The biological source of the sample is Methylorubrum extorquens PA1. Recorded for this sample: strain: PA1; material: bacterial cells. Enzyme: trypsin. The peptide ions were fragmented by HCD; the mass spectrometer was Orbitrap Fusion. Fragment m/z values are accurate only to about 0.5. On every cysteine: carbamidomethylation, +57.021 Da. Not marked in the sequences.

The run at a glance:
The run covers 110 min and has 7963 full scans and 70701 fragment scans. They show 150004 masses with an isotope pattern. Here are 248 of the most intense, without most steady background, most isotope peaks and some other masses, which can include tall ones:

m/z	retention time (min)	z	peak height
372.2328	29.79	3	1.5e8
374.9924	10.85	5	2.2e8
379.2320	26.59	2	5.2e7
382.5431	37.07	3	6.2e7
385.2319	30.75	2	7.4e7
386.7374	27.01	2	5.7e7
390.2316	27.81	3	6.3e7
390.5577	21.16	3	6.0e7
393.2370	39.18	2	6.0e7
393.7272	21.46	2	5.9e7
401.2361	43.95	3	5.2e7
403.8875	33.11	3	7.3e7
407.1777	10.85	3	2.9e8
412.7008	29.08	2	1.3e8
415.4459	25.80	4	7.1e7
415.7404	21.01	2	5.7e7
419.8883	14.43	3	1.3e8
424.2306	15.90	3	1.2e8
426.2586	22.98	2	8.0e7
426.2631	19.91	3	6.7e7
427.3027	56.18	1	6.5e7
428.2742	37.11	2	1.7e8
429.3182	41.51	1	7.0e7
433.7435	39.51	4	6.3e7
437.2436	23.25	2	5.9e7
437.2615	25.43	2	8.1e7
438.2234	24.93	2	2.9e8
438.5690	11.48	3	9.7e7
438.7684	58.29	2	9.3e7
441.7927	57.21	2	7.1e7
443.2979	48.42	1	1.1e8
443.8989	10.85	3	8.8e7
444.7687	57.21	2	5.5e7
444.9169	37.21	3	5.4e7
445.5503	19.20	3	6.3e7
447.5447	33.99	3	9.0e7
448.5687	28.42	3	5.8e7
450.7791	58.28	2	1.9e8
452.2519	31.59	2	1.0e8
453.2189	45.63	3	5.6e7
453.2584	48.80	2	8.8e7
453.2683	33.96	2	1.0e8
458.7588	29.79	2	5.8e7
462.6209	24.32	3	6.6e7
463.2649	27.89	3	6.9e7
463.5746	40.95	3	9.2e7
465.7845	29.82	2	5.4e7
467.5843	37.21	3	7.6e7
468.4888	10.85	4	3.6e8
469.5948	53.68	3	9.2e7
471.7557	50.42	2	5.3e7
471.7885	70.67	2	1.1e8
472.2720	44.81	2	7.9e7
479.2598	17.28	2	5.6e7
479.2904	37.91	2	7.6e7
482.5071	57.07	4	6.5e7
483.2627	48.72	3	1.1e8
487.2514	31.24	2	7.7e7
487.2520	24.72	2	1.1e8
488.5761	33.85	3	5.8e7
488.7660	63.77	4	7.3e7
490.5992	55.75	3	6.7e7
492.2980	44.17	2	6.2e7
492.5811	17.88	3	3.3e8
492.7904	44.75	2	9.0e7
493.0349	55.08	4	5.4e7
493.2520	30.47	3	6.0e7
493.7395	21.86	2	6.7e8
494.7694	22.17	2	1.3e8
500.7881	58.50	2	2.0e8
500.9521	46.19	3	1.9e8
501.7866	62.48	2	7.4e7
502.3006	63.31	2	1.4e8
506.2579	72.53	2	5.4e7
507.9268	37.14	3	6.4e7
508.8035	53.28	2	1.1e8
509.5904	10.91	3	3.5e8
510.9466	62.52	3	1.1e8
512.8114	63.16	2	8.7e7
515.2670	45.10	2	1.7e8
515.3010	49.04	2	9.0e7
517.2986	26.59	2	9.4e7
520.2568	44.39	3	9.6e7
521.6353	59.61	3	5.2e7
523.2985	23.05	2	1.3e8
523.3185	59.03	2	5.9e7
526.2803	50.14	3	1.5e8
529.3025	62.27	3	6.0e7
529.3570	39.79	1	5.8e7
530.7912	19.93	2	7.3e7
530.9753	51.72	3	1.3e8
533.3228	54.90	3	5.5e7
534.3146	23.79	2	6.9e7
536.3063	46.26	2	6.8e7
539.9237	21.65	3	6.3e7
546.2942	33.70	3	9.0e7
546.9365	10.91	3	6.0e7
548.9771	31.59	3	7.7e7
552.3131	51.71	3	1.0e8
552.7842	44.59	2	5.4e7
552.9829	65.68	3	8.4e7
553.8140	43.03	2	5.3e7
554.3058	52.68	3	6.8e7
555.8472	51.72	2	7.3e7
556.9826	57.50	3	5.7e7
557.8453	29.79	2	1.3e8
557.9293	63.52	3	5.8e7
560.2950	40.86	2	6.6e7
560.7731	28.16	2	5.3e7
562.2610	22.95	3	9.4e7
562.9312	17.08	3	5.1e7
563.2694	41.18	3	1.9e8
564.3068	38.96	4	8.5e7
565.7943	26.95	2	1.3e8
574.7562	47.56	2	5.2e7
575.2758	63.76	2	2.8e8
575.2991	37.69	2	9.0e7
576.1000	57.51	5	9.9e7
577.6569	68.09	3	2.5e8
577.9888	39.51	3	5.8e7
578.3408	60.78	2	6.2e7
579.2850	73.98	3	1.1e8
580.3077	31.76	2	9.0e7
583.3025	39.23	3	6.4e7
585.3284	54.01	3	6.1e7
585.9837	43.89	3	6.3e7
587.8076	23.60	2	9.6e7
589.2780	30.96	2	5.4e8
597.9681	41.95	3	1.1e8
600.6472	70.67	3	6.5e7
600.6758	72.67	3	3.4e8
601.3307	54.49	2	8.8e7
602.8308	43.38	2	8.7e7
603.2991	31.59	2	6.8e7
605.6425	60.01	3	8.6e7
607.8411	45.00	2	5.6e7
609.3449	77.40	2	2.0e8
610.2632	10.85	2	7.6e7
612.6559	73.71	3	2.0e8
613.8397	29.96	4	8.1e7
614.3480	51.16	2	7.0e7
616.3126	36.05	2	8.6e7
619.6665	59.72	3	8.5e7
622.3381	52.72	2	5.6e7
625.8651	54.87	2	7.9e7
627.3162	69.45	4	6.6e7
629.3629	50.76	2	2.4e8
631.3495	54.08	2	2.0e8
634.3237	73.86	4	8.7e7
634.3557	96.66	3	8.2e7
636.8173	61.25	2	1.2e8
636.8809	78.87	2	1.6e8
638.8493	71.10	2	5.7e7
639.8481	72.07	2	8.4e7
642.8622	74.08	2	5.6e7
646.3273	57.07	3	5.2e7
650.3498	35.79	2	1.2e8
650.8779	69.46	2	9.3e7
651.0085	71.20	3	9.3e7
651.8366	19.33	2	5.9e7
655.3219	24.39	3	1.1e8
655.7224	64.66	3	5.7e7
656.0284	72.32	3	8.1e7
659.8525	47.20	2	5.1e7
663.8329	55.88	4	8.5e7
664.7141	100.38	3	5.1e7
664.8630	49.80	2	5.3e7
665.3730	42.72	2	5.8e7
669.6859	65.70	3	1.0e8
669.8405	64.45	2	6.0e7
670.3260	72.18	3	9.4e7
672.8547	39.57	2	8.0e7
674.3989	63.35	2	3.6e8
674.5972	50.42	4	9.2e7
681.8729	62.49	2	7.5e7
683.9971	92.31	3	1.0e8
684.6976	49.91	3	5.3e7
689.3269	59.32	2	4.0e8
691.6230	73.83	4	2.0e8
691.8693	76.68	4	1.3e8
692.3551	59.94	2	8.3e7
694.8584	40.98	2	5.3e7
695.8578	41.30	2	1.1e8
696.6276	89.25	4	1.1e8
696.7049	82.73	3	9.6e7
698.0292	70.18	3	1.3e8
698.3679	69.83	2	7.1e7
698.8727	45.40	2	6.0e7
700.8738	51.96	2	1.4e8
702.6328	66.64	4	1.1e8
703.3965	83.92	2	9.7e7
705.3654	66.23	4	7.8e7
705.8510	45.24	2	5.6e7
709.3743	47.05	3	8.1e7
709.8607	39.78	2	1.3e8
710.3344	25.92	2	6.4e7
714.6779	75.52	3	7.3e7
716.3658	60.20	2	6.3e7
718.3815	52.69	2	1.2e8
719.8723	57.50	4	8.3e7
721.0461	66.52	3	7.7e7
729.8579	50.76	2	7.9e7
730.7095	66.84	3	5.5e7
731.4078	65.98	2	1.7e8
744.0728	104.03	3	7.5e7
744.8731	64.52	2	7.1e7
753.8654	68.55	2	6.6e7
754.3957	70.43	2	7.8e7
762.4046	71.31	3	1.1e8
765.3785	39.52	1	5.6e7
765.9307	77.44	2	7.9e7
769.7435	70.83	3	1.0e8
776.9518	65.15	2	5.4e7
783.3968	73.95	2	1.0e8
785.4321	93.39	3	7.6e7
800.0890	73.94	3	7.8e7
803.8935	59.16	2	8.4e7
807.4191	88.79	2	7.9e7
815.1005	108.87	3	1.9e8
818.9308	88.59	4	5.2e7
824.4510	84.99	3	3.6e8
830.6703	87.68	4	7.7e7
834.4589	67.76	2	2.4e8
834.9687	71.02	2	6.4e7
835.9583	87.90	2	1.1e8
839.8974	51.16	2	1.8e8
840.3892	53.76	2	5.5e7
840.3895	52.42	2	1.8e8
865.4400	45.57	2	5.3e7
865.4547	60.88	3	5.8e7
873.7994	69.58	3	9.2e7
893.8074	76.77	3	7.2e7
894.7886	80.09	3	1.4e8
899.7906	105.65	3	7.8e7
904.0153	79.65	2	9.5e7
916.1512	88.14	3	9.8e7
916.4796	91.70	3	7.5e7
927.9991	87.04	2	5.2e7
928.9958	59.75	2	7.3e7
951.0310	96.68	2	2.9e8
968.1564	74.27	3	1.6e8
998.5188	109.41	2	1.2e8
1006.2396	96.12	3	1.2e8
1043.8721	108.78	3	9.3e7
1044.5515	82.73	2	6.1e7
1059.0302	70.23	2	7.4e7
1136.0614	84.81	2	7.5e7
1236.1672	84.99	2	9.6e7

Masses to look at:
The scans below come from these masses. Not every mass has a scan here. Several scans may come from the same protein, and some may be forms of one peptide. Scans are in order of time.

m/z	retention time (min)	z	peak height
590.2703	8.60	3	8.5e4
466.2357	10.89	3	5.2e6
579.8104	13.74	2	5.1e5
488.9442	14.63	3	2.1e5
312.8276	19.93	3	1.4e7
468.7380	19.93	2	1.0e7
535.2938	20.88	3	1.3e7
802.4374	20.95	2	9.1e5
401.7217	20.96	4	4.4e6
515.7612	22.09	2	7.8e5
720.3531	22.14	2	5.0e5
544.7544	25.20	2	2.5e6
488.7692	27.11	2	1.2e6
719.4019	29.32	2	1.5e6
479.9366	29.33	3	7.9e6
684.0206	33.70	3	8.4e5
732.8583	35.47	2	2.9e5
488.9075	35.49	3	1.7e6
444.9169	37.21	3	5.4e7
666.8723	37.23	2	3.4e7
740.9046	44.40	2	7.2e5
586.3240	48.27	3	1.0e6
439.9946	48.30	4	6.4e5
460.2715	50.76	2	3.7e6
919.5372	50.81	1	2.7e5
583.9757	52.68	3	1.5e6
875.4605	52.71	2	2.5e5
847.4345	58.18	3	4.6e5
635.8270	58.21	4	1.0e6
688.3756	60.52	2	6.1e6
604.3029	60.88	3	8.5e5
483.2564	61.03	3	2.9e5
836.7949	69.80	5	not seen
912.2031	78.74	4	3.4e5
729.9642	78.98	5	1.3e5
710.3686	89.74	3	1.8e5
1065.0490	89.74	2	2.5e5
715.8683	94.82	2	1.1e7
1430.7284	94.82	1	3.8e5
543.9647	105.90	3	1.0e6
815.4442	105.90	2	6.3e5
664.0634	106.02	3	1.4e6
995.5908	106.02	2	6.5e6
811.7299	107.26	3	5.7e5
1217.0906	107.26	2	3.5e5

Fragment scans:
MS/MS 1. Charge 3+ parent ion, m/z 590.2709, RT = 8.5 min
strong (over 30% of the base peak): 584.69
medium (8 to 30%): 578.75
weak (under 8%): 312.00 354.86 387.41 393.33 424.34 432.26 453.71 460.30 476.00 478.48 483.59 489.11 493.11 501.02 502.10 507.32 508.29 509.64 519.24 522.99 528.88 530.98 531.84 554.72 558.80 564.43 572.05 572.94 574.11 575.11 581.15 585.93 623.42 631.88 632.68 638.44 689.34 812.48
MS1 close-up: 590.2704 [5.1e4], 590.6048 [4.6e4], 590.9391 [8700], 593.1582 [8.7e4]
Fragment assignments:
| m/z | ion |
|---|---|
| 507.32 | y5 |
| 453.71 | y8^2+ |
| 531.84 | y9^2+ |
| 631.88 | b10^2+ |
| 584.69 | precursor-H2O^3+ |
| 508.29 | y5 isotope |
Peptide matches:
#1 QNSFDDRRQDSASSR - about even

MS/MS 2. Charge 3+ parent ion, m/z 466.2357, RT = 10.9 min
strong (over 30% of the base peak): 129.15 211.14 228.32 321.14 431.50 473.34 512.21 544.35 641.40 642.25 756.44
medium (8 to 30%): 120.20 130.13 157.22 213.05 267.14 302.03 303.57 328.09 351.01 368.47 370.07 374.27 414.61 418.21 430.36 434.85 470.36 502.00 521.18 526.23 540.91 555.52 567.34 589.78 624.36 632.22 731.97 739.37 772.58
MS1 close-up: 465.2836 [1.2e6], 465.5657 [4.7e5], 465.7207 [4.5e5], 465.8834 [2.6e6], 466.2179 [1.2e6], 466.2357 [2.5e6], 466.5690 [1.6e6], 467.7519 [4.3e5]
Fragment assignments:
| m/z | ion |
|---|---|
| 374.27 | y3 |
| 473.34 | y4 |
| 544.35 | y5 |
| 641.40 | y6 |
| 756.44 | y7 |
| 526.23 | b5 |
| 512.21 | b10^2+ |
| 157.22 | y1-H2O |
| 211.14 | b2-NH3 |
| 418.21 | b8-H2O^2+ |
| 567.34 | b11-H2O^2+ |
| 228.32 | b2 or y2-H2O |
| 321.14 | y6^2+ or b6^2+ |
| 624.36 | y6-NH3 or b6-NH3 |
| 739.37 | b7-NH3 or y7-NH3 |
| 642.25 | y6 isotope |
Peptide matches:
#1 ARPSNDDPAVQAR - almost certain

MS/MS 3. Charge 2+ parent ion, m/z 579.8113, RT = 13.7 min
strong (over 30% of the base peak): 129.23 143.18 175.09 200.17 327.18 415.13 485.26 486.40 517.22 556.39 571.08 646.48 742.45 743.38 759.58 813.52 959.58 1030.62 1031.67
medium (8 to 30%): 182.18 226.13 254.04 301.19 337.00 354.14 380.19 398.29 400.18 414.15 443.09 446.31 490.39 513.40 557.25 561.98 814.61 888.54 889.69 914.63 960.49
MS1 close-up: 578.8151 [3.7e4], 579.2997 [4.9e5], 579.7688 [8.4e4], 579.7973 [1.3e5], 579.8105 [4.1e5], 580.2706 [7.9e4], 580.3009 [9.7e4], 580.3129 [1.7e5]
Fragment assignments:
| m/z | ion |
|---|---|
| 175.09 | y1 |
| 446.31 | y4 |
| 517.22 | y5 |
| 646.48 | y6 |
| 759.58 | y7 |
| 380.19 | y7^2+ |
| 888.54 | y8 |
| 959.58 | y9 |
| 1030.62 | y10 |
| 200.17 | b2 |
| 400.18 | b4 |
| 513.40 | b5 |
| 182.18 | b2-H2O |
| 254.04 | b3-NH3 |
| 571.08 | precursor-H2O^2+ |
| 889.69 | y8 isotope |
| 960.49 | y9 isotope |
| 1031.67 | y10 isotope |
Peptide matches:
#1 KAAEIEAAAER - almost certain

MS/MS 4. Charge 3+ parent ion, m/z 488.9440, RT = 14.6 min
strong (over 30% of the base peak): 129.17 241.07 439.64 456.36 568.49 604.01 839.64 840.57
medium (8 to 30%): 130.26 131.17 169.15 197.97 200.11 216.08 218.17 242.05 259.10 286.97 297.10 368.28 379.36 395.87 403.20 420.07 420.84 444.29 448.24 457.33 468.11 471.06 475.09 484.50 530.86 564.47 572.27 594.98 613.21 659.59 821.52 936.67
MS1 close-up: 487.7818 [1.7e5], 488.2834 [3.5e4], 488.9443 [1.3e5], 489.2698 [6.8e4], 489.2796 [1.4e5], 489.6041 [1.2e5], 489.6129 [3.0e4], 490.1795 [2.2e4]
Fragment assignments:
| m/z | ion |
|---|---|
| 218.17 | y2 |
| 444.29 | y4 |
| 572.27 | y5 |
| 286.97 | y5^2+ |
| 839.64 | y8 |
| 484.50 | y9^2+ |
| 568.49 | y11^2+ |
| 379.36 | y11^3+ |
| 604.01 | y12^2+ |
| 403.20 | y12^3+ |
| 259.10 | b2 |
| 129.17 | y1-H2O |
| 200.11 | y2-H2O |
| 241.07 | b2-H2O |
| 840.57 | y8 isotope |
Peptide matches:
#1 [Carbamyl]-SQAPAKPAVKPEAK - highly likely

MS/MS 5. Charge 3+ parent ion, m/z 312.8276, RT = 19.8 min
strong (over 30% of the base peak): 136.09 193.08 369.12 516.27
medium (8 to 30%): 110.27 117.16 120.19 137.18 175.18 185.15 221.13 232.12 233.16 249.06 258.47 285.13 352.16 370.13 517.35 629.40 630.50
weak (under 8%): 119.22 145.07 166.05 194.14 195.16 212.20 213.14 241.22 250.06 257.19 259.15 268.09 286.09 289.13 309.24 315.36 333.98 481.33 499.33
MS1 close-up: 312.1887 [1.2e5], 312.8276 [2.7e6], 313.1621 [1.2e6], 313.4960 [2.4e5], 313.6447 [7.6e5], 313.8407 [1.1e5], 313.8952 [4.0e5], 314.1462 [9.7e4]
Fragment assignments:
| m/z | ion |
|---|---|
| 175.18 | y1 |
| 232.12 | y2 |
| 369.12 | y3 |
| 185.15 | y3^2+ |
| 516.27 | y4 |
| 629.40 | y5 |
| 315.36 | y5^2+ |
| 145.07 | b2 |
| 285.13 | b5^2+ |
| 352.16 | y3-NH3 |
| 120.19 | immonium F |
| 136.09 | immonium Y |
| 370.13 | y3 isotope |
| 517.35 | y4 isotope |
| 630.50 | y5 isotope |
Peptide matches:
#1 SGYIFHGR - almost certain

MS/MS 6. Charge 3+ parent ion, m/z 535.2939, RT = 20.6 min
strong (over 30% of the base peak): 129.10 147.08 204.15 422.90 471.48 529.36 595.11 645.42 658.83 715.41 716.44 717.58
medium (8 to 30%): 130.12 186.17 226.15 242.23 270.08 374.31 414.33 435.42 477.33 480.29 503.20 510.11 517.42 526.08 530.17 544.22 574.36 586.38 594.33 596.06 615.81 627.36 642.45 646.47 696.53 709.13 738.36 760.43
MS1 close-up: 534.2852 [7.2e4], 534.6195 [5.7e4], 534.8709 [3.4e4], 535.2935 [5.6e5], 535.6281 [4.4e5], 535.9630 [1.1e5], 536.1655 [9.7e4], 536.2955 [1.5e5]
Fragment assignments:
| m/z | ion |
|---|---|
| 204.15 | y2 |
| 374.31 | y4 |
| 503.20 | y5 |
| 716.44 | y8 |
| 422.90 | y9^2+ |
| 544.22 | y12^2+ |
| 595.11 | y13^2+ |
| 658.83 | y14^2+ |
| 715.41 | y15^2+ |
| 477.33 | y15^3+ |
| 517.42 | b5 |
| 760.43 | b8 |
| 615.81 | b13^2+ |
| 129.10 | y1-H2O |
| 186.17 | y2-H2O |
| 642.45 | b14-H2O^2+ |
| 147.08 | y1 or a2 |
| 480.29 | y10^2+ or b10^2+ |
| 574.36 | y6 or b6 |
| 627.36 | b7-H2O or y7-H2O |
| 645.42 | y7 or b7 |
| 529.36 | precursor-H2O^3+ |
Peptide matches:
#1 SSLKTGADKAAAEAVGK - almost certain

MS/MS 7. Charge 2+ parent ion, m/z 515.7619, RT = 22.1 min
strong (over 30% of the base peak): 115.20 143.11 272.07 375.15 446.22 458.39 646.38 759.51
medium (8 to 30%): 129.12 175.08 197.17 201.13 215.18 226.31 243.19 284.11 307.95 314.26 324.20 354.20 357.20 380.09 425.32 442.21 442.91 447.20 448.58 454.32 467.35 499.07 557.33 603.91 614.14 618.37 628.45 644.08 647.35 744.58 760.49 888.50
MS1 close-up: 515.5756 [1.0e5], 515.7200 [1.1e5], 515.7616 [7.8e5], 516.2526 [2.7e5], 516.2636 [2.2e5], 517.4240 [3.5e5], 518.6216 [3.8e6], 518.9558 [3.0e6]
Compared with scan 3, the neutral mass is about 128.10 Da lighter. Recurring here: scan 3's y1, y4, y6, y7 and y8. Shifted by that mass: scan 3's b4 to 272.07 (b3 here).
Fragment assignments:
| m/z | ion |
|---|---|
| 175.08 | y1 |
| 375.15 | y3 |
| 446.22 | y4 |
| 646.38 | y6 |
| 759.51 | y7 |
| 888.50 | y8 |
| 143.11 | b2 |
| 272.07 | b3 |
| 115.20 | a2 |
| 557.33 | a6 |
| 357.20 | a4 or y3-H2O |
| 447.20 | y4 isotope |
| 647.35 | y6 isotope |
| 760.49 | y7 isotope |
Peptide matches:
#1 AAEIEAAAER - almost certain

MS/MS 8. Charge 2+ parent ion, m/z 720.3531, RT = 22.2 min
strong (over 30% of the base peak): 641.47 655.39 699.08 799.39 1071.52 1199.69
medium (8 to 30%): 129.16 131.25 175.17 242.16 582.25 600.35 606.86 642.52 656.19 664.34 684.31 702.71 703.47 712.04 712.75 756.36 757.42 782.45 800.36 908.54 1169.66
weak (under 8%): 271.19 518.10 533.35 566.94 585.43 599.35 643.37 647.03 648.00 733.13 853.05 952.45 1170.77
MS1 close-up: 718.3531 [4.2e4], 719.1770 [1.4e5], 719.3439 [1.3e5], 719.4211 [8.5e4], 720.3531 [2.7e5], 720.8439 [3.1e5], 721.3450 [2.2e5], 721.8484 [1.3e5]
Fragment assignments:
| m/z | ion |
|---|---|
| 175.17 | y1 |
| 641.47 | y6 |
| 756.36 | y7 |
| 1169.66 | y11 |
| 585.43 | y11^2+ |
| 271.19 | b2 |
| 684.31 | b6 |
| 799.39 | b7 |
| 782.45 | b7-NH3 |
| 642.52 | y6 isotope |
| 757.42 | y7 isotope |
| 800.36 | b7 isotope |
| 1170.77 | y11 isotope |
Peptide matches:
#1 [Carbamyl]-ARPSNDDPAVQAR - less likely

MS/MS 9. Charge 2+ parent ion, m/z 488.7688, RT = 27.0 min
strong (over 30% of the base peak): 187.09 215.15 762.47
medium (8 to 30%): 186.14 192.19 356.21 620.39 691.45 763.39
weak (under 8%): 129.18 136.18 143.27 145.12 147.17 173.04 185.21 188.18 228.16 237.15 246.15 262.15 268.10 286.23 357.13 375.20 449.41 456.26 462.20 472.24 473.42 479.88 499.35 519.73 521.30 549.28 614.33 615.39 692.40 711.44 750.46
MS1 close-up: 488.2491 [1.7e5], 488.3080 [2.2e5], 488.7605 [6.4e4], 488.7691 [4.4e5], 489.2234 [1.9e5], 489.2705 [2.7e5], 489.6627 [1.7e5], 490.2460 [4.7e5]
Fragment assignments:
| m/z | ion |
|---|---|
| 147.17 | y1 |
| 262.15 | y2 |
| 375.20 | y3 |
| 462.20 | y4 |
| 549.28 | y5 |
| 620.39 | y6 |
| 691.45 | y7 |
| 762.47 | y8 |
| 215.15 | b2 |
| 286.23 | b3 |
| 129.18 | y1-H2O |
| 187.09 | a2 |
| 479.88 | precursor-H2O^2+ |
| 692.40 | y7 isotope |
| 763.39 | y8 isotope |
Peptide matches:
#1 TLAAASSLDK - almost certain

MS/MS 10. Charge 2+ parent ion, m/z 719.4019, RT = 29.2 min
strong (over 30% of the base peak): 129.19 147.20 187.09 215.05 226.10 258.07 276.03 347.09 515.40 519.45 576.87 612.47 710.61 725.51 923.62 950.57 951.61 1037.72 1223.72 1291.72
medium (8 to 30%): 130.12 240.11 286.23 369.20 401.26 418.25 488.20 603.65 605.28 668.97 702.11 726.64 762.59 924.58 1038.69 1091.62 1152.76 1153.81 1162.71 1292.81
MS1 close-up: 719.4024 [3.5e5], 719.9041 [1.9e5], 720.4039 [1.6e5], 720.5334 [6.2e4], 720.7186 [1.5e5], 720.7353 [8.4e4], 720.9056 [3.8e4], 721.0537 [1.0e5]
Fragment assignments:
| m/z | ion |
|---|---|
| 147.20 | y1 |
| 276.03 | y2 |
| 347.09 | y3 |
| 418.25 | y4 |
| 515.40 | y5 |
| 725.51 | y7 |
| 950.57 | y9 |
| 1037.72 | y10 |
| 519.45 | y10^2+ |
| 1152.76 | y11 |
| 576.87 | y11^2+ |
| 1223.72 | y12 |
| 612.47 | y12^2+ |
| 668.97 | y13^2+ |
| 215.05 | b2 |
| 286.23 | b3 |
| 401.26 | b4 |
| 488.20 | b5 |
| 923.62 | b9 |
| 1091.62 | b11 |
| 1162.71 | b12 |
| 1291.72 | b13 |
| 129.19 | y1-H2O |
| 187.09 | a2 |
| 710.61 | precursor-H2O^2+ |
| 726.64 | y7 isotope |
| 924.58 | b9 isotope |
| 951.61 | y9 isotope |
| 1038.69 | y10 isotope |
| 1153.81 | y11 isotope |
| 1292.81 | b13 isotope |
Peptide matches:
#1 TLADSPKPLPAAEK - almost certain

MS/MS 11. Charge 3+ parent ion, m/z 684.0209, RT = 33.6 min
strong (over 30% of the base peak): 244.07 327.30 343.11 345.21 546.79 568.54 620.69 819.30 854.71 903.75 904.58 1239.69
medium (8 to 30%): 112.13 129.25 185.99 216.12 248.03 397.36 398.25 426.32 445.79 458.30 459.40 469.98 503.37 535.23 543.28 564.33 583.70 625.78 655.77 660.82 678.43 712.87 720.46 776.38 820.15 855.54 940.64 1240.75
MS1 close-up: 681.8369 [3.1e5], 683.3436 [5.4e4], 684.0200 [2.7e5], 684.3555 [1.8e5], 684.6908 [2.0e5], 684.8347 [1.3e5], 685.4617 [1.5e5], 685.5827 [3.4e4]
Fragment assignments:
| m/z | ion |
|---|---|
| 248.03 | y2 |
| 345.21 | y3 |
| 458.30 | y4 |
| 1239.69 | y12 |
| 620.69 | y12^2+ |
| 655.77 | y13^2+ |
| 819.30 | y16^2+ |
| 854.71 | y17^2+ |
| 903.75 | y18^2+ |
| 244.07 | b2 |
| 343.11 | b3 |
| 216.12 | a2 |
| 1240.75 | y12 isotope |
Peptide matches:
#1 NEVAPTQAPEAKPSGDIPTK - highly likely

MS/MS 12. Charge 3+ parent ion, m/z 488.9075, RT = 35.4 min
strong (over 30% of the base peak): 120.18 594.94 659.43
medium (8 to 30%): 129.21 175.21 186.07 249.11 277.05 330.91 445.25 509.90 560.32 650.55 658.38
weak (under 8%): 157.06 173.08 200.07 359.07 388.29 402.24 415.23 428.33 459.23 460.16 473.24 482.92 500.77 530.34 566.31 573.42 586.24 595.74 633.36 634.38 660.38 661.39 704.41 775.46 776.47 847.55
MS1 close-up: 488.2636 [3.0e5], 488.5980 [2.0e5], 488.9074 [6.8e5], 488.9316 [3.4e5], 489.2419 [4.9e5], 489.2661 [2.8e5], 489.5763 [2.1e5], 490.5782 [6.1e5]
Fragment assignments:
| m/z | ion |
|---|---|
| 175.21 | y1 |
| 775.46 | y6 |
| 388.29 | y6^2+ |
| 445.25 | y7^2+ |
| 509.90 | y8^2+ |
| 566.31 | y9^2+ |
| 594.94 | y10^2+ |
| 659.43 | y11^2+ |
| 277.05 | b2 |
| 415.23 | y3-NH3 |
| 650.55 | y11-H2O^2+ |
| 249.11 | a2 |
| 330.91 | y5^2+ or y2 |
| 120.18 | immonium F |
Peptide matches:
#1 FEGLENDVETRR - almost certain

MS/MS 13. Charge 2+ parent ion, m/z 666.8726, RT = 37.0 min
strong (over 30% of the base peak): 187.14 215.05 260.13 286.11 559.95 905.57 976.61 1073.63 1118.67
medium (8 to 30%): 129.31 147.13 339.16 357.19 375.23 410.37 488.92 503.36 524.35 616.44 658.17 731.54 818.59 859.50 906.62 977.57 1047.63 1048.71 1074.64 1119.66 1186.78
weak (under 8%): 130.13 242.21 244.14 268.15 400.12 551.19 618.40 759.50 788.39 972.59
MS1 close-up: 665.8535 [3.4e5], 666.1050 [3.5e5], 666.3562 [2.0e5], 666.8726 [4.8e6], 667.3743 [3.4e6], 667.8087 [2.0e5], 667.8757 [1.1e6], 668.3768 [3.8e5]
Relative to scan 9, this peptide measures about 356.21 Da heavier. The peaks in common include that scan's b2, b3 and y1. Moved by the same mass: that scan's y2 to 618.40 (y5 here), y3 to 731.54 (y6 here), y4 to 818.59 (y7 here), y5 to 905.57 (y8 here), y6 to 976.61 (y9 here).
Fragment assignments:
| m/z | ion |
|---|---|
| 147.13 | y1 |
| 260.13 | y2 |
| 375.23 | y3 |
| 503.36 | y4 |
| 618.40 | y5 |
| 731.54 | y6 |
| 818.59 | y7 |
| 905.57 | y8 |
| 976.61 | y9 |
| 488.92 | y9^2+ |
| 1047.63 | y10 |
| 524.35 | y10^2+ |
| 1118.67 | y11 |
| 559.95 | y11^2+ |
| 616.44 | y12^2+ |
| 215.05 | b2 |
| 286.11 | b3 |
| 357.19 | b4 |
| 1073.63 | b11 |
| 1186.78 | b12 |
| 242.21 | y2-H2O |
| 268.15 | b3-H2O |
| 339.16 | b4-H2O |
| 410.37 | b5-H2O |
| 187.14 | a2 |
| 658.17 | precursor-H2O^2+ |
| 906.62 | y8 isotope |
| 977.57 | y9 isotope |
| 1048.71 | y10 isotope |
| 1074.64 | b11 isotope |
| 1119.66 | y11 isotope |
Peptide matches:
#1 TLAAASSLDKDLK - almost certain

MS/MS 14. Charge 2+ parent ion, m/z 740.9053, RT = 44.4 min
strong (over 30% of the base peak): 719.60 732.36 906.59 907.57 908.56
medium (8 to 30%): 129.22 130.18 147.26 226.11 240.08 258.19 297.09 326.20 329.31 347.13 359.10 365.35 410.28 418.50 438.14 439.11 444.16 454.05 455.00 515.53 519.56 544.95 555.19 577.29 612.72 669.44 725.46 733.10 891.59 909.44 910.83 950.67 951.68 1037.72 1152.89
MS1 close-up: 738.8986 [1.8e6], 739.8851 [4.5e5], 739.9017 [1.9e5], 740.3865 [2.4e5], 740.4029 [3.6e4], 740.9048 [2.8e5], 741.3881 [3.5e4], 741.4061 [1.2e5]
Relative to scan 10, the neutral mass is about 43.01 Da heavier. The peaks in common include that scan's y1, y7, y9, y10, y10^2+ and y12^2+. Shifted by that mass: that scan's b2 to 258.19, b3 to 329.31, b4 to 444.16.
Fragment assignments:
| m/z | ion |
|---|---|
| 147.26 | y1 |
| 725.46 | y7 |
| 950.67 | y9 |
| 1037.72 | y10 |
| 519.56 | y10^2+ |
| 612.72 | y12^2+ |
| 258.19 | b2 |
| 329.31 | b3 |
| 444.16 | b4 |
| 129.22 | y1-H2O |
| 732.36 | precursor-H2O^2+ |
| 951.68 | y9 isotope |
Peptide matches:
#1 [Carbamyl]-TLADSPKPLPAAEK - highly likely

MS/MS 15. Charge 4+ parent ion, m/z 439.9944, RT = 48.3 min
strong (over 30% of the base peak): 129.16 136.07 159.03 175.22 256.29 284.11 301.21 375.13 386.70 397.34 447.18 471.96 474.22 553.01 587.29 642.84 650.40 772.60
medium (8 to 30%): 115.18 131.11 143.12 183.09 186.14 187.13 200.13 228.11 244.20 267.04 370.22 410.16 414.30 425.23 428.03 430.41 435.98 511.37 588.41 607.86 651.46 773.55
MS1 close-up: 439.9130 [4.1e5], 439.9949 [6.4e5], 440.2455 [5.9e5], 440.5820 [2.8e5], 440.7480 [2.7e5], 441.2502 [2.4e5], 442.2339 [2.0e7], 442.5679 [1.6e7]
Fragment assignments:
| m/z | ion |
|---|---|
| 175.22 | y1 |
| 375.13 | y3 |
| 474.22 | y4 |
| 587.29 | y5 |
| 772.60 | y7 |
| 386.70 | y7^2+ |
| 471.96 | y9^2+ |
| 159.03 | b2 |
| 131.11 | a2 |
| 642.84 | y13^2+ or b14^2+ |
| 588.41 | y5 isotope |
| 773.55 | y7 isotope |
Peptide matches:
#1 TGADKAAAEAVGKLVAER - almost certain

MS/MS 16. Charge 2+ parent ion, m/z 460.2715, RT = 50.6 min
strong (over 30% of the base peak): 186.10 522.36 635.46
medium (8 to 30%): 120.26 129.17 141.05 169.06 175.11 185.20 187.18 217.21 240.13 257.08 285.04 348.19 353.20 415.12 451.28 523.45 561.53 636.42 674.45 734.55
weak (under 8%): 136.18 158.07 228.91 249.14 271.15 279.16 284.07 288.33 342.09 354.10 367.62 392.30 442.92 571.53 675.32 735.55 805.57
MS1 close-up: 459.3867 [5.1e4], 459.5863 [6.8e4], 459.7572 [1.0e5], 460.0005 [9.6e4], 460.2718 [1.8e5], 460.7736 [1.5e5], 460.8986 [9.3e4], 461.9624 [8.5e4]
Fragment assignments:
| m/z | ion |
|---|---|
| 175.11 | y1 |
| 288.33 | y2 |
| 522.36 | y4 |
| 635.46 | y5 |
| 734.55 | y6 |
| 186.10 | b2 |
| 285.04 | b3 |
| 271.15 | y2-NH3 |
| 169.06 | b2-NH3 |
| 257.08 | a3 |
| 136.18 | immonium Y |
| 523.45 | y4 isotope |
| 636.42 | y5 isotope |
| 735.55 | y6 isotope |
Peptide matches:
#1 ANVIAYLR - almost certain

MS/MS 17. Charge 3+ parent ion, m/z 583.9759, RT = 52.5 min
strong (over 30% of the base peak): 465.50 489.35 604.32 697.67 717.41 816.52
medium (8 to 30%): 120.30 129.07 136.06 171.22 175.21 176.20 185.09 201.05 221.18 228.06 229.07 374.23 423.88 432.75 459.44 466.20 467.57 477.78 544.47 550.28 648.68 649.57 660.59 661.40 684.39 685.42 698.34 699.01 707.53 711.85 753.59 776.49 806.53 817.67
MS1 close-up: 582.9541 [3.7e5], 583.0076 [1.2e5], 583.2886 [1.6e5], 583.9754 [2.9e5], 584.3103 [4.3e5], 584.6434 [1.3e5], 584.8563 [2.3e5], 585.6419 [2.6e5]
Fragment assignments:
| m/z | ion |
|---|---|
| 175.21 | y1 |
| 374.23 | y4 |
| 489.35 | y5 |
| 604.32 | y6 |
| 717.41 | y7 |
| 816.52 | y8 |
| 660.59 | y12^2+ |
| 544.47 | b5 |
| 707.53 | b6 |
| 806.53 | b7 |
| 136.06 | immonium Y |
| 817.67 | y8 isotope |
Peptide matches:
#1 SSKQIYVQVIDDAAGR - almost certain

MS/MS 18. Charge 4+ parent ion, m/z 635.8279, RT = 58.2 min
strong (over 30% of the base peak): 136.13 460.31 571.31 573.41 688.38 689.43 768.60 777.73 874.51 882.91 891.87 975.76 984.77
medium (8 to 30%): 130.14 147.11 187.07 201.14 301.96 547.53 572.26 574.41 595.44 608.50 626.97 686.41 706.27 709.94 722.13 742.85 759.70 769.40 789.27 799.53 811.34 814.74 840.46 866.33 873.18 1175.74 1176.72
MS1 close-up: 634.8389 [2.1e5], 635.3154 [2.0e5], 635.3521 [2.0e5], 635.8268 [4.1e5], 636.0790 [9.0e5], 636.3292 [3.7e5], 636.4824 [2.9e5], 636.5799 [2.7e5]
Fragment assignments:
| m/z | ion |
|---|---|
| 147.11 | y1 |
| 460.31 | y4 |
| 573.41 | y5 |
| 688.38 | y6 |
| 874.51 | y8 |
| 722.13 | y14^2+ |
| 814.74 | y23^3+ |
| 187.07 | b2 |
| 777.73 | b15^2+ |
| 891.87 | b17^2+ |
| 984.77 | b19^2+ |
| 130.14 | y1-NH3 |
| 686.41 | b7-H2O |
| 768.60 | b15-H2O^2+ |
| 882.91 | b17-H2O^2+ or b17-NH3^2+ |
| 136.13 | immonium Y |
| 574.41 | y5 isotope |
Peptide matches:
#1 VSVSAYPEKHPEAASLDADIEALK - almost certain

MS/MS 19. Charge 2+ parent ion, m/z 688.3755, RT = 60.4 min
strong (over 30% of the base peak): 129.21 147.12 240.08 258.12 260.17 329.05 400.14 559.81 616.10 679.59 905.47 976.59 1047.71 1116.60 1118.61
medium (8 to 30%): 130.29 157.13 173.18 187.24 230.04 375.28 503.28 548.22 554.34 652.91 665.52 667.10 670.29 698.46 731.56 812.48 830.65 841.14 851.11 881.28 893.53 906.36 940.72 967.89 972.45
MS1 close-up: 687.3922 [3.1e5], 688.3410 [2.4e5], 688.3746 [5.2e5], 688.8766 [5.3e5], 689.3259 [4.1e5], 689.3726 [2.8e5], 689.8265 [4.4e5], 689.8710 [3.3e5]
Against scan 13, the neutral mass is about 43.01 Da heavier. Recurring here: that scan's y3, y4, y6, y8, y9, y10, y11 and y11^2+. Shifted by that mass: scan 13's b2 to 258.12, b3 to 329.05, b4 to 400.14, b11 to 1116.60.
Fragment assignments:
| m/z | ion |
|---|---|
| 147.12 | y1 |
| 260.17 | y2 |
| 375.28 | y3 |
| 503.28 | y4 |
| 731.56 | y6 |
| 905.47 | y8 |
| 976.59 | y9 |
| 1047.71 | y10 |
| 1118.61 | y11 |
| 559.81 | y11^2+ |
| 258.12 | b2 |
| 329.05 | b3 |
| 400.14 | b4 |
| 1116.60 | b11 |
| 240.08 | b2-H2O |
| 230.04 | a2 |
| 679.59 | precursor-H2O^2+ |
| 906.36 | y8 isotope |
Peptide matches:
#1 [Carbamyl]-TLAAASSLDKDLK - highly likely

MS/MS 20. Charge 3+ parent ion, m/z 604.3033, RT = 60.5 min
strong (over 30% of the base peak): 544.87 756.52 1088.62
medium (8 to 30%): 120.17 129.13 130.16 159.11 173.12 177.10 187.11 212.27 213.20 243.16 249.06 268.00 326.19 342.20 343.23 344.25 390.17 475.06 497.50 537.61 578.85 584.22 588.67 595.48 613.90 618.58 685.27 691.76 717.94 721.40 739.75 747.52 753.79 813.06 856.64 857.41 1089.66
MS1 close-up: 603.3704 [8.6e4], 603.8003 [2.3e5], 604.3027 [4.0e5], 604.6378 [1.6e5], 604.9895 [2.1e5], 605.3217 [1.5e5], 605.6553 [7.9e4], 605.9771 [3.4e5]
Fragment assignments:
| m/z | ion |
|---|---|
| 1088.62 | y9 |
| 544.87 | y9^2+ |
| 618.58 | y10^2+ |
| 691.76 | y11^2+ |
| 756.52 | y12^2+ |
| 813.06 | y13^2+ |
| 856.64 | y14^2+ |
| 187.11 | b2 |
| 129.13 | y1-H2O |
| 390.17 | y3-NH3 |
| 747.52 | y12-H2O^2+ |
| 159.11 | a2 |
| 120.17 | immonium F |
| 1089.66 | y9 isotope |
Peptide matches:
#1 VSIEFFPPKTEEMEK - highly likely

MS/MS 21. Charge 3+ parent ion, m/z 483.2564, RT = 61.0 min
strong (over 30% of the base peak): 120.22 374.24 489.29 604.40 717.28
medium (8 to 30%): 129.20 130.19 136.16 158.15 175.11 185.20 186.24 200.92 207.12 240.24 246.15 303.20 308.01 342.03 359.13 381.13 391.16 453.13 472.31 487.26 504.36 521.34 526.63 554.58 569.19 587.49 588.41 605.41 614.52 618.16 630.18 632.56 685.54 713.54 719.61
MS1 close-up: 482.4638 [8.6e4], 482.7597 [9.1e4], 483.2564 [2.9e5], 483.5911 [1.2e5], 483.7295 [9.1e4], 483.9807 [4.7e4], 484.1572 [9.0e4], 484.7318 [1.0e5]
Against scan 17, this peptide measures about 302.16 Da lighter. Recurring here: scan 17's y1, y4, y5 and y7. Moved by the same mass: scan 17's b7 to 504.36 (b4 here).
Fragment assignments:
| m/z | ion |
|---|---|
| 175.11 | y1 |
| 303.20 | y3 |
| 374.24 | y4 |
| 489.29 | y5 |
| 717.28 | y7 |
| 359.13 | y7^2+ |
| 504.36 | b4 |
| 158.15 | y1-NH3 |
| 487.26 | b4-NH3 |
| 136.16 | immonium Y |
Peptide matches:
#1 QIYVQVIDDAAGR - almost certain

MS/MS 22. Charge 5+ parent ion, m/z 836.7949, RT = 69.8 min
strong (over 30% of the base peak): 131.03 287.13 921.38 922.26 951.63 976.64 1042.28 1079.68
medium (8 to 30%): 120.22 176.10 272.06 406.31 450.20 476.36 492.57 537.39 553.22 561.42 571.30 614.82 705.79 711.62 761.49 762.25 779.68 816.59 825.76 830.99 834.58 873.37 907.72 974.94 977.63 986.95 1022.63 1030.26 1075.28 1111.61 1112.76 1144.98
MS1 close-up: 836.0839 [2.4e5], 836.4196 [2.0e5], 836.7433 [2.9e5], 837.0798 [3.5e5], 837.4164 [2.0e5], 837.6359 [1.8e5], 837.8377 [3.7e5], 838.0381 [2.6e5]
Fragment assignments: nothing assigned
Peptide matches: no confident match

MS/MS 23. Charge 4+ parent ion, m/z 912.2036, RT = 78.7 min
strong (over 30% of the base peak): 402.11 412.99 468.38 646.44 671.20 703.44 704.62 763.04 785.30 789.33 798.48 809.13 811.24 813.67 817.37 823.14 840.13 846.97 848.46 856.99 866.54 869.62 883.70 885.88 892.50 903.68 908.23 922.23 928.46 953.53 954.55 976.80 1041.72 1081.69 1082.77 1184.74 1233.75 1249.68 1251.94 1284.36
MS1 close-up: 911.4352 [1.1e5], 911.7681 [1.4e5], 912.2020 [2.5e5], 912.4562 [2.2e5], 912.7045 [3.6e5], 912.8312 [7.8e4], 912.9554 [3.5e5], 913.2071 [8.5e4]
Fragment assignments:
| m/z | ion |
|---|---|
| 402.11 | y4 |
| 703.44 | y6 |
| 866.54 | y7 |
| 953.53 | y8 |
| 1081.69 | y9 |
| 798.48 | b8 |
| 468.38 | b9^2+ |
| 848.46 | b16^2+ |
| 1041.72 | b19^2+ |
| 1233.75 | b23^2+ |
| 823.14 | b23^3+ |
| 954.55 | y8 isotope |
| 1082.77 | y9 isotope |
Peptide matches:
#1 ETSLKPAAHLTCVDATKEEIDGVVQSYWDAGVR - highly likely

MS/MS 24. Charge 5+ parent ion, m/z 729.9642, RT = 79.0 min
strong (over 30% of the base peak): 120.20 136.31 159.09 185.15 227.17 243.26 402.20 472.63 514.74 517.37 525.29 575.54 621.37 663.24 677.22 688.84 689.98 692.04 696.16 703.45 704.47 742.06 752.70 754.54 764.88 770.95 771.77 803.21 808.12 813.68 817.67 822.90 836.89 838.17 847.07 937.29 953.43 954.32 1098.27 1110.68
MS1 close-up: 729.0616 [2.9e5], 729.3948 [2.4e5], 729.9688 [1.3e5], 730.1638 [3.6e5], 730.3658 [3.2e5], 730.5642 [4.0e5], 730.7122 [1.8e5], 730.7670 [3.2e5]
Same neutral mass as scan 23, at another charge and at about the same time. The peaks in common include that scan's y4, y6 and y8.
Fragment assignments:
| m/z | ion |
|---|---|
| 402.20 | y4 |
| 517.37 | y5 |
| 703.45 | y6 |
| 953.43 | y8 |
| 575.54 | b11^2+ |
| 1098.27 | b20^2+ |
| 770.95 | b21^3+ |
| 136.31 | immonium Y |
| 159.09 | immonium W |
Peptide matches:
#1 ETSLKPAAHLTCVDATKEEIDGVVQSYWDAGVR - highly likely

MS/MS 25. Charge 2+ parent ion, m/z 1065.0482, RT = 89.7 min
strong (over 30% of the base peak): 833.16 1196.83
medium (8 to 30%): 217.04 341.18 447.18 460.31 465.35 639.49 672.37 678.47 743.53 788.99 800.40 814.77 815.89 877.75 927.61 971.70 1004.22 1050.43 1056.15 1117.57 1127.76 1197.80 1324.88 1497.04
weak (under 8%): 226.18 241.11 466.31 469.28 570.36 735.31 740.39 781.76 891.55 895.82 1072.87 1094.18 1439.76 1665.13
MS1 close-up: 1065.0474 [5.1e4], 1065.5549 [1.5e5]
Fragment assignments:
| m/z | ion |
|---|---|
| 460.31 | y4 |
| 743.53 | y7 |
| 814.77 | y8 |
| 927.61 | y9 |
| 1196.83 | y12 |
| 1324.88 | y13 |
| 1497.04 | y15 |
| 1665.13 | y17 |
| 833.16 | y17^2+ |
| 217.04 | b2 |
| 465.35 | b4 |
| 447.18 | b4-H2O |
| 672.37 | y6 or b7-H2O |
| 1056.15 | precursor-H2O^2+ |
| 815.89 | y8 isotope |
| 1197.80 | y12 isotope |
Peptide matches:
#1 SEFTPAGDQPTAIAALVEGVR - almost certain

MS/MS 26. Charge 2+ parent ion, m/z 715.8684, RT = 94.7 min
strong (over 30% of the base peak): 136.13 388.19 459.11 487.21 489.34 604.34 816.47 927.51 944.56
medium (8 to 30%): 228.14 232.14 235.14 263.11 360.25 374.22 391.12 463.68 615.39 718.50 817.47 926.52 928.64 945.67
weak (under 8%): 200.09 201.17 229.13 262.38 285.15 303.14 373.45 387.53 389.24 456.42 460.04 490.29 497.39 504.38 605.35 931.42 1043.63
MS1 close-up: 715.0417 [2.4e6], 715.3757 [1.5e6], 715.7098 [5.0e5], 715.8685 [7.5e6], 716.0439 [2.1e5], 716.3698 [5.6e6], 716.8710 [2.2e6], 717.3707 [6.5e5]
Compared with scan 21, this peptide measures about 17.03 Da lighter. The peaks in common include scan 21's y3, y4 and y5. Shifted by that mass: scan 21's b4 to 487.21.
Fragment assignments:
| m/z | ion |
|---|---|
| 232.14 | y2 |
| 303.14 | y3 |
| 374.22 | y4 |
| 489.34 | y5 |
| 604.34 | y6 |
| 816.47 | y8 |
| 944.56 | y9 |
| 1043.63 | y10 |
| 388.19 | b3 |
| 487.21 | b4 |
| 615.39 | b5 |
| 285.15 | y3-H2O |
| 926.52 | y9-H2O |
| 927.51 | y9-NH3 |
| 463.68 | y9-H2O^2+ |
| 360.25 | a3 |
| 136.13 | immonium Y |
| 389.24 | b3 isotope |
| 490.29 | y5 isotope |
| 605.35 | y6 isotope |
| 817.47 | y8 isotope |
| 928.64 | y9-NH3 isotope |
| 945.67 | y9 isotope |
Peptide matches:
#1 [Gln->pyro-Glu]-QIYVQVIDDAAGR - almost certain

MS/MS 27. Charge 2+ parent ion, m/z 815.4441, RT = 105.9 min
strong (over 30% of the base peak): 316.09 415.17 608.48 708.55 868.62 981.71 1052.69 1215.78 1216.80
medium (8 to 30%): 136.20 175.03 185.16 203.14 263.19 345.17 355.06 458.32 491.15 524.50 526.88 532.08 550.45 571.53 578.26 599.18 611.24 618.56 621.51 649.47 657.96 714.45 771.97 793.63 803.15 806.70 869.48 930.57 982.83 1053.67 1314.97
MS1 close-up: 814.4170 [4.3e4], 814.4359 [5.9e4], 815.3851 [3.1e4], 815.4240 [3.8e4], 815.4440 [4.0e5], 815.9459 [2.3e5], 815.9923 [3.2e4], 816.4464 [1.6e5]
Fragment assignments:
| m/z | ion |
|---|---|
| 345.17 | y3 |
| 458.32 | y4 |
| 571.53 | y5 |
| 708.55 | y6 |
| 868.62 | y7 |
| 981.71 | y8 |
| 1052.69 | y9 |
| 526.88 | y9^2+ |
| 1215.78 | y10 |
| 608.48 | y10^2+ |
| 1314.97 | y11 |
| 657.96 | y11^2+ |
| 714.45 | y12^2+ |
| 771.97 | y13^2+ |
| 203.14 | b2 |
| 316.09 | b3 |
| 415.17 | b4 |
| 578.26 | b5 |
| 649.47 | b6 |
| 185.16 | b2-H2O |
| 550.45 | a5 |
| 621.51 | a6 |
| 175.03 | y1 or a2 |
| 806.70 | precursor-H2O^2+ |
| 136.20 | immonium Y |
| 869.48 | y7 isotope |
| 982.83 | y8 isotope |
| 1053.67 | y9 isotope |
| 1216.80 | y10 isotope |
Peptide matches:
#1 SDLVYAICHLLGLR - almost certain

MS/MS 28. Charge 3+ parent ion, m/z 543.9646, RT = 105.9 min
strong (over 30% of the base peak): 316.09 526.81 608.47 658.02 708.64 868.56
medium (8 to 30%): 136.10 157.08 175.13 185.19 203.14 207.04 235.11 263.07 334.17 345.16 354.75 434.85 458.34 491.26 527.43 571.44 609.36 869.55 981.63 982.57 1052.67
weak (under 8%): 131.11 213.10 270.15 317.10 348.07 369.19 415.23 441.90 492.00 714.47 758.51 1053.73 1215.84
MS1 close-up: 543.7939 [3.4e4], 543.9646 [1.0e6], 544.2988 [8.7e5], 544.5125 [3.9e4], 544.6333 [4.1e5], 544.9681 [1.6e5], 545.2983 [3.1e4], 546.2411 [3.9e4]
The same neutral mass as scan 27, in a different charge state and at about the same time. Shared peaks include that scan's y7, y8, y9, y9^2+, y10, y10^2+, y11^2+ and y12^2+.
Fragment assignments:
| m/z | ion |
|---|---|
| 175.13 | y1 |
| 345.16 | y3 |
| 458.34 | y4 |
| 571.44 | y5 |
| 708.64 | y6 |
| 354.75 | y6^2+ |
| 868.56 | y7 |
| 434.85 | y7^2+ |
| 981.63 | y8 |
| 491.26 | y8^2+ |
| 1052.67 | y9 |
| 526.81 | y9^2+ |
| 1215.84 | y10 |
| 608.47 | y10^2+ |
| 658.02 | y11^2+ |
| 714.47 | y12^2+ |
| 203.14 | b2 |
| 316.09 | b3 |
| 415.23 | b4 |
| 157.08 | y1-H2O |
| 270.15 | y2-H2O |
| 185.19 | b2-H2O |
| 136.10 | immonium Y |
| 869.55 | y7 isotope |
| 982.57 | y8 isotope |
| 1053.73 | y9 isotope |
Peptide matches:
#1 SDLVYAICHLLGLR - almost certain

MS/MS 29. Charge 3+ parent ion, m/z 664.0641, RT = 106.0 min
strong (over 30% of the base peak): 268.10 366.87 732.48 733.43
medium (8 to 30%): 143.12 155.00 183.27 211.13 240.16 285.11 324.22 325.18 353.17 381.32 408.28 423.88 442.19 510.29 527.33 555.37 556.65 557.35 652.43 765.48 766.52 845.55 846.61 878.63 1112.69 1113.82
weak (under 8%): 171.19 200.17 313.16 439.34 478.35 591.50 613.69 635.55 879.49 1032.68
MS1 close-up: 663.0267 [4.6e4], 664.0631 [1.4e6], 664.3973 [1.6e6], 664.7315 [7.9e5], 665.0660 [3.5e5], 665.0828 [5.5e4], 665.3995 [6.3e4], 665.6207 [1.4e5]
Fragment assignments:
| m/z | ion |
|---|---|
| 408.28 | y3 |
| 635.55 | y5 |
| 732.48 | y6 |
| 366.87 | y6^2+ |
| 845.55 | y7 |
| 1112.69 | y10 |
| 613.69 | y11^2+ |
| 143.12 | b2 |
| 200.17 | b3 |
| 313.16 | b4 |
| 442.19 | b5 |
| 555.37 | b6 |
| 652.43 | b7 |
| 765.48 | b8 |
| 878.63 | b9 |
| 1032.68 | b11 |
| 527.33 | a6 |
| 733.43 | y6 isotope |
| 846.61 | y7 isotope |
| 879.49 | b9 isotope |
| 1113.82 | y10 isotope |
Peptide matches:
#1 AAGIEIPIIPGILPVQNFK - almost certain

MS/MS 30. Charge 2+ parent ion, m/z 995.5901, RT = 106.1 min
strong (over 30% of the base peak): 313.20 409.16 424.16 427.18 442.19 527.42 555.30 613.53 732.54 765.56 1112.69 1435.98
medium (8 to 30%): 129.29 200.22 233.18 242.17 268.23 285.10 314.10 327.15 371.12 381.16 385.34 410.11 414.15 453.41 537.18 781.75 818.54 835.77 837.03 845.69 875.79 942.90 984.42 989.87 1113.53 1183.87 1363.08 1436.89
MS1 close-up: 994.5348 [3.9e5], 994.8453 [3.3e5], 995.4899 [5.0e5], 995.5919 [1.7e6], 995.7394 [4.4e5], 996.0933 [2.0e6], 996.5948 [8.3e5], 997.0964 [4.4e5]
The same neutral mass as scan 29, in a different charge state and at about the same time. Shared peaks include that scan's b4, b5, b6, b8, y6, y7, y10 and y11^2+.
Fragment assignments:
| m/z | ion |
|---|---|
| 732.54 | y6 |
| 845.69 | y7 |
| 1112.69 | y10 |
| 613.53 | y11^2+ |
| 1435.98 | y13 |
| 200.22 | b3 |
| 313.20 | b4 |
| 442.19 | b5 |
| 555.30 | b6 |
| 765.56 | b8 |
| 129.29 | y1-H2O |
| 424.16 | b5-H2O |
| 537.18 | b6-H2O |
| 285.10 | a4 |
| 527.42 | a6 |
| 1113.53 | y10 isotope |
Peptide matches:
#1 AAGIEIPIIPGILPVQNFK - highly likely

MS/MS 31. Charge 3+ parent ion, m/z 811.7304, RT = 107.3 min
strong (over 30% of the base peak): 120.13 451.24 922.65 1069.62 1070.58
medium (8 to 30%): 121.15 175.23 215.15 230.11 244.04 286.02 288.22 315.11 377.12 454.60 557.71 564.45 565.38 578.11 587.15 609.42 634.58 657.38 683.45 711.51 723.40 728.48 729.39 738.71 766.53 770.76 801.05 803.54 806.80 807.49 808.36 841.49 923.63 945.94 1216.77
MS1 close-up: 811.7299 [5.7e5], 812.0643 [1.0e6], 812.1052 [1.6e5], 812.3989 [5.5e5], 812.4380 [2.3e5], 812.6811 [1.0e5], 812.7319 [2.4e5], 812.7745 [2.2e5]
Fragment assignments:
| m/z | ion |
|---|---|
| 175.23 | y1 |
| 288.22 | y2 |
| 451.24 | y3 |
| 564.45 | y4 |
| 807.49 | y6 |
| 922.65 | y7 |
| 1069.62 | y8 |
| 1216.77 | y9 |
| 215.15 | b2 |
| 657.38 | b7 |
| 728.48 | b8 |
| 841.49 | b9 |
| 609.42 | b12^2+ |
| 120.13 | immonium F |
| 729.39 | b8 isotope |
| 808.36 | y6 isotope |
| 923.63 | y7 isotope |
Peptide matches:
#1 VDAGADQAITQFFFDNEIYLR - almost certain

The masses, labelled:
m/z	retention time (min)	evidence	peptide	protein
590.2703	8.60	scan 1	QNSFDDRRQDSASSR (only a guess)	Uncharacterized protein (A0AAX3WEH6), if the peptide is right
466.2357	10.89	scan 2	ARPSNDDPAVQAR	Uncharacterized protein (A0AAX3WEH6)
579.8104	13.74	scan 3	KAAEIEAAAER	Uncharacterized protein (A0AAX3WEH6)
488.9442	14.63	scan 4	[Carbamyl]-SQAPAKPAVKPEAK	Methylenetetrahydrofolate reductase (B7KV73)
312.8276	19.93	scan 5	SGYIFHGR	rplR
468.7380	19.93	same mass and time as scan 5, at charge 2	SGYIFHGR	rplR
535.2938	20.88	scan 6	SSLKTGADKAAAEAVGK	rplR
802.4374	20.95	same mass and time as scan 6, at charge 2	SSLKTGADKAAAEAVGK	rplR
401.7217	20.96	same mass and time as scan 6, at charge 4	SSLKTGADKAAAEAVGK	rplR
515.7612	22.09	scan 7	AAEIEAAAER	Uncharacterized protein (A0AAX3WEH6)
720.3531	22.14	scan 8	[Carbamyl]-ARPSNDDPAVQAR (only a guess)	Uncharacterized protein (A0AAX3WEH6), if the peptide is right
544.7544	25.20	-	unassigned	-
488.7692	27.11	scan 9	TLAAASSLDK	rplR
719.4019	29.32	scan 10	TLADSPKPLPAAEK	C-type cytochrome (A0AAX3WI59)
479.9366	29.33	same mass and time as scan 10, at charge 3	TLADSPKPLPAAEK	C-type cytochrome (A0AAX3WI59)
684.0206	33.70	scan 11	NEVAPTQAPEAKPSGDIPTK	C-type cytochrome (A0AAX3WI59)
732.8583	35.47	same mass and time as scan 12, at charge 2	FEGLENDVETRR	Methylenetetrahydrofolate reductase (B7KV73)
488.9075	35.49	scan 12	FEGLENDVETRR	Methylenetetrahydrofolate reductase (B7KV73)
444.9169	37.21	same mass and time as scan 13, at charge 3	TLAAASSLDKDLK	rplR
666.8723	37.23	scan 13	TLAAASSLDKDLK	rplR
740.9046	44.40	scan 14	[Carbamyl]-TLADSPKPLPAAEK	C-type cytochrome (A0AAX3WI59)
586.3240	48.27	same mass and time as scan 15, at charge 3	TGADKAAAEAVGKLVAER	rplR
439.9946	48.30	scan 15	TGADKAAAEAVGKLVAER	rplR
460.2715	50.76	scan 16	ANVIAYLR	C-type cytochrome (A0AAX3WI59)
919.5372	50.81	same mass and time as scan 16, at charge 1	ANVIAYLR	C-type cytochrome (A0AAX3WI59)
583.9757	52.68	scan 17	SSKQIYVQVIDDAAGR	rplR
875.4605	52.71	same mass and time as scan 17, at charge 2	SSKQIYVQVIDDAAGR	rplR
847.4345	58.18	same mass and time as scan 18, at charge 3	VSVSAYPEKHPEAASLDADIEALK	Methylenetetrahydrofolate reductase (B7KV73)
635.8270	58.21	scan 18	VSVSAYPEKHPEAASLDADIEALK	Methylenetetrahydrofolate reductase (B7KV73)
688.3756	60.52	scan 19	[Carbamyl]-TLAAASSLDKDLK	rplR
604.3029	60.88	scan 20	VSIEFFPPKTEEMEK	Methylenetetrahydrofolate reductase (B7KV73)
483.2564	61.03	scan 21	QIYVQVIDDAAGR	rplR
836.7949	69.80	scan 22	unassigned	-
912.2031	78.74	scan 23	ETSLKPAAHLTCVDATKEEIDGVVQSYWDAGVR	Methylenetetrahydrofolate reductase (B7KV73)
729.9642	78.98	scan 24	ETSLKPAAHLTCVDATKEEIDGVVQSYWDAGVR	Methylenetetrahydrofolate reductase (B7KV73)
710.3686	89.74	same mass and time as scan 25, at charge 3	SEFTPAGDQPTAIAALVEGVR	uvrB
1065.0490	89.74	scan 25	SEFTPAGDQPTAIAALVEGVR	uvrB
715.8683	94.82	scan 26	[Gln->pyro-Glu]-QIYVQVIDDAAGR	rplR
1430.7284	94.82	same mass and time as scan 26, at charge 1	[Gln->pyro-Glu]-QIYVQVIDDAAGR	rplR
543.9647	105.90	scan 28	SDLVYAICHLLGLR	Methylenetetrahydrofolate reductase (B7KV73)
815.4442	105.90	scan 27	SDLVYAICHLLGLR	Methylenetetrahydrofolate reductase (B7KV73)
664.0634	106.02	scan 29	AAGIEIPIIPGILPVQNFK	a variant or close relative of Methylenetetrahydrofolate reductase (B7KV73)
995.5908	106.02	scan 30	AAGIEIPIIPGILPVQNFK	a variant or close relative of Methylenetetrahydrofolate reductase (B7KV73)
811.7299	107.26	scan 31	VDAGADQAITQFFFDNEIYLR	Methylenetetrahydrofolate reductase (B7KV73)
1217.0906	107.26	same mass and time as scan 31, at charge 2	VDAGADQAITQFFFDNEIYLR	Methylenetetrahydrofolate reductase (B7KV73)

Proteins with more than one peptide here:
- Scans 2, 3 and 7: 3 peptides of Uncharacterized protein (KEC54_23360, A0AAX3WEH6, Methylorubrum extorquens). These scans cover residues 29-41 and 85-95 of its 122 residues. Scans 1 and 8 may belong here too.
- Scans 4, 12, 18, 20, 23, 24, 27, 28, 29, 30 and 31: 8 peptides of Methylenetetrahydrofolate reductase (Mchl_1881, B7KV73, Methylorubrum extorquens) or of its close relatives.
- Scans 5, 6, 9, 13, 15, 17, 19, 21 and 26: 7 peptides of Large ribosomal subunit protein uL18 (rplR, A9W4S4, Methylorubrum extorquens). These scans cover residues 34-84 and 98-105 of its 120 residues.
- Scans 10, 11, 14 and 16: 3 peptides of C-type cytochrome (KEC54_01455, A0AAX3WI59, Methylorubrum extorquens). These scans cover residues 160-181 and 262-281 of its 305 residues.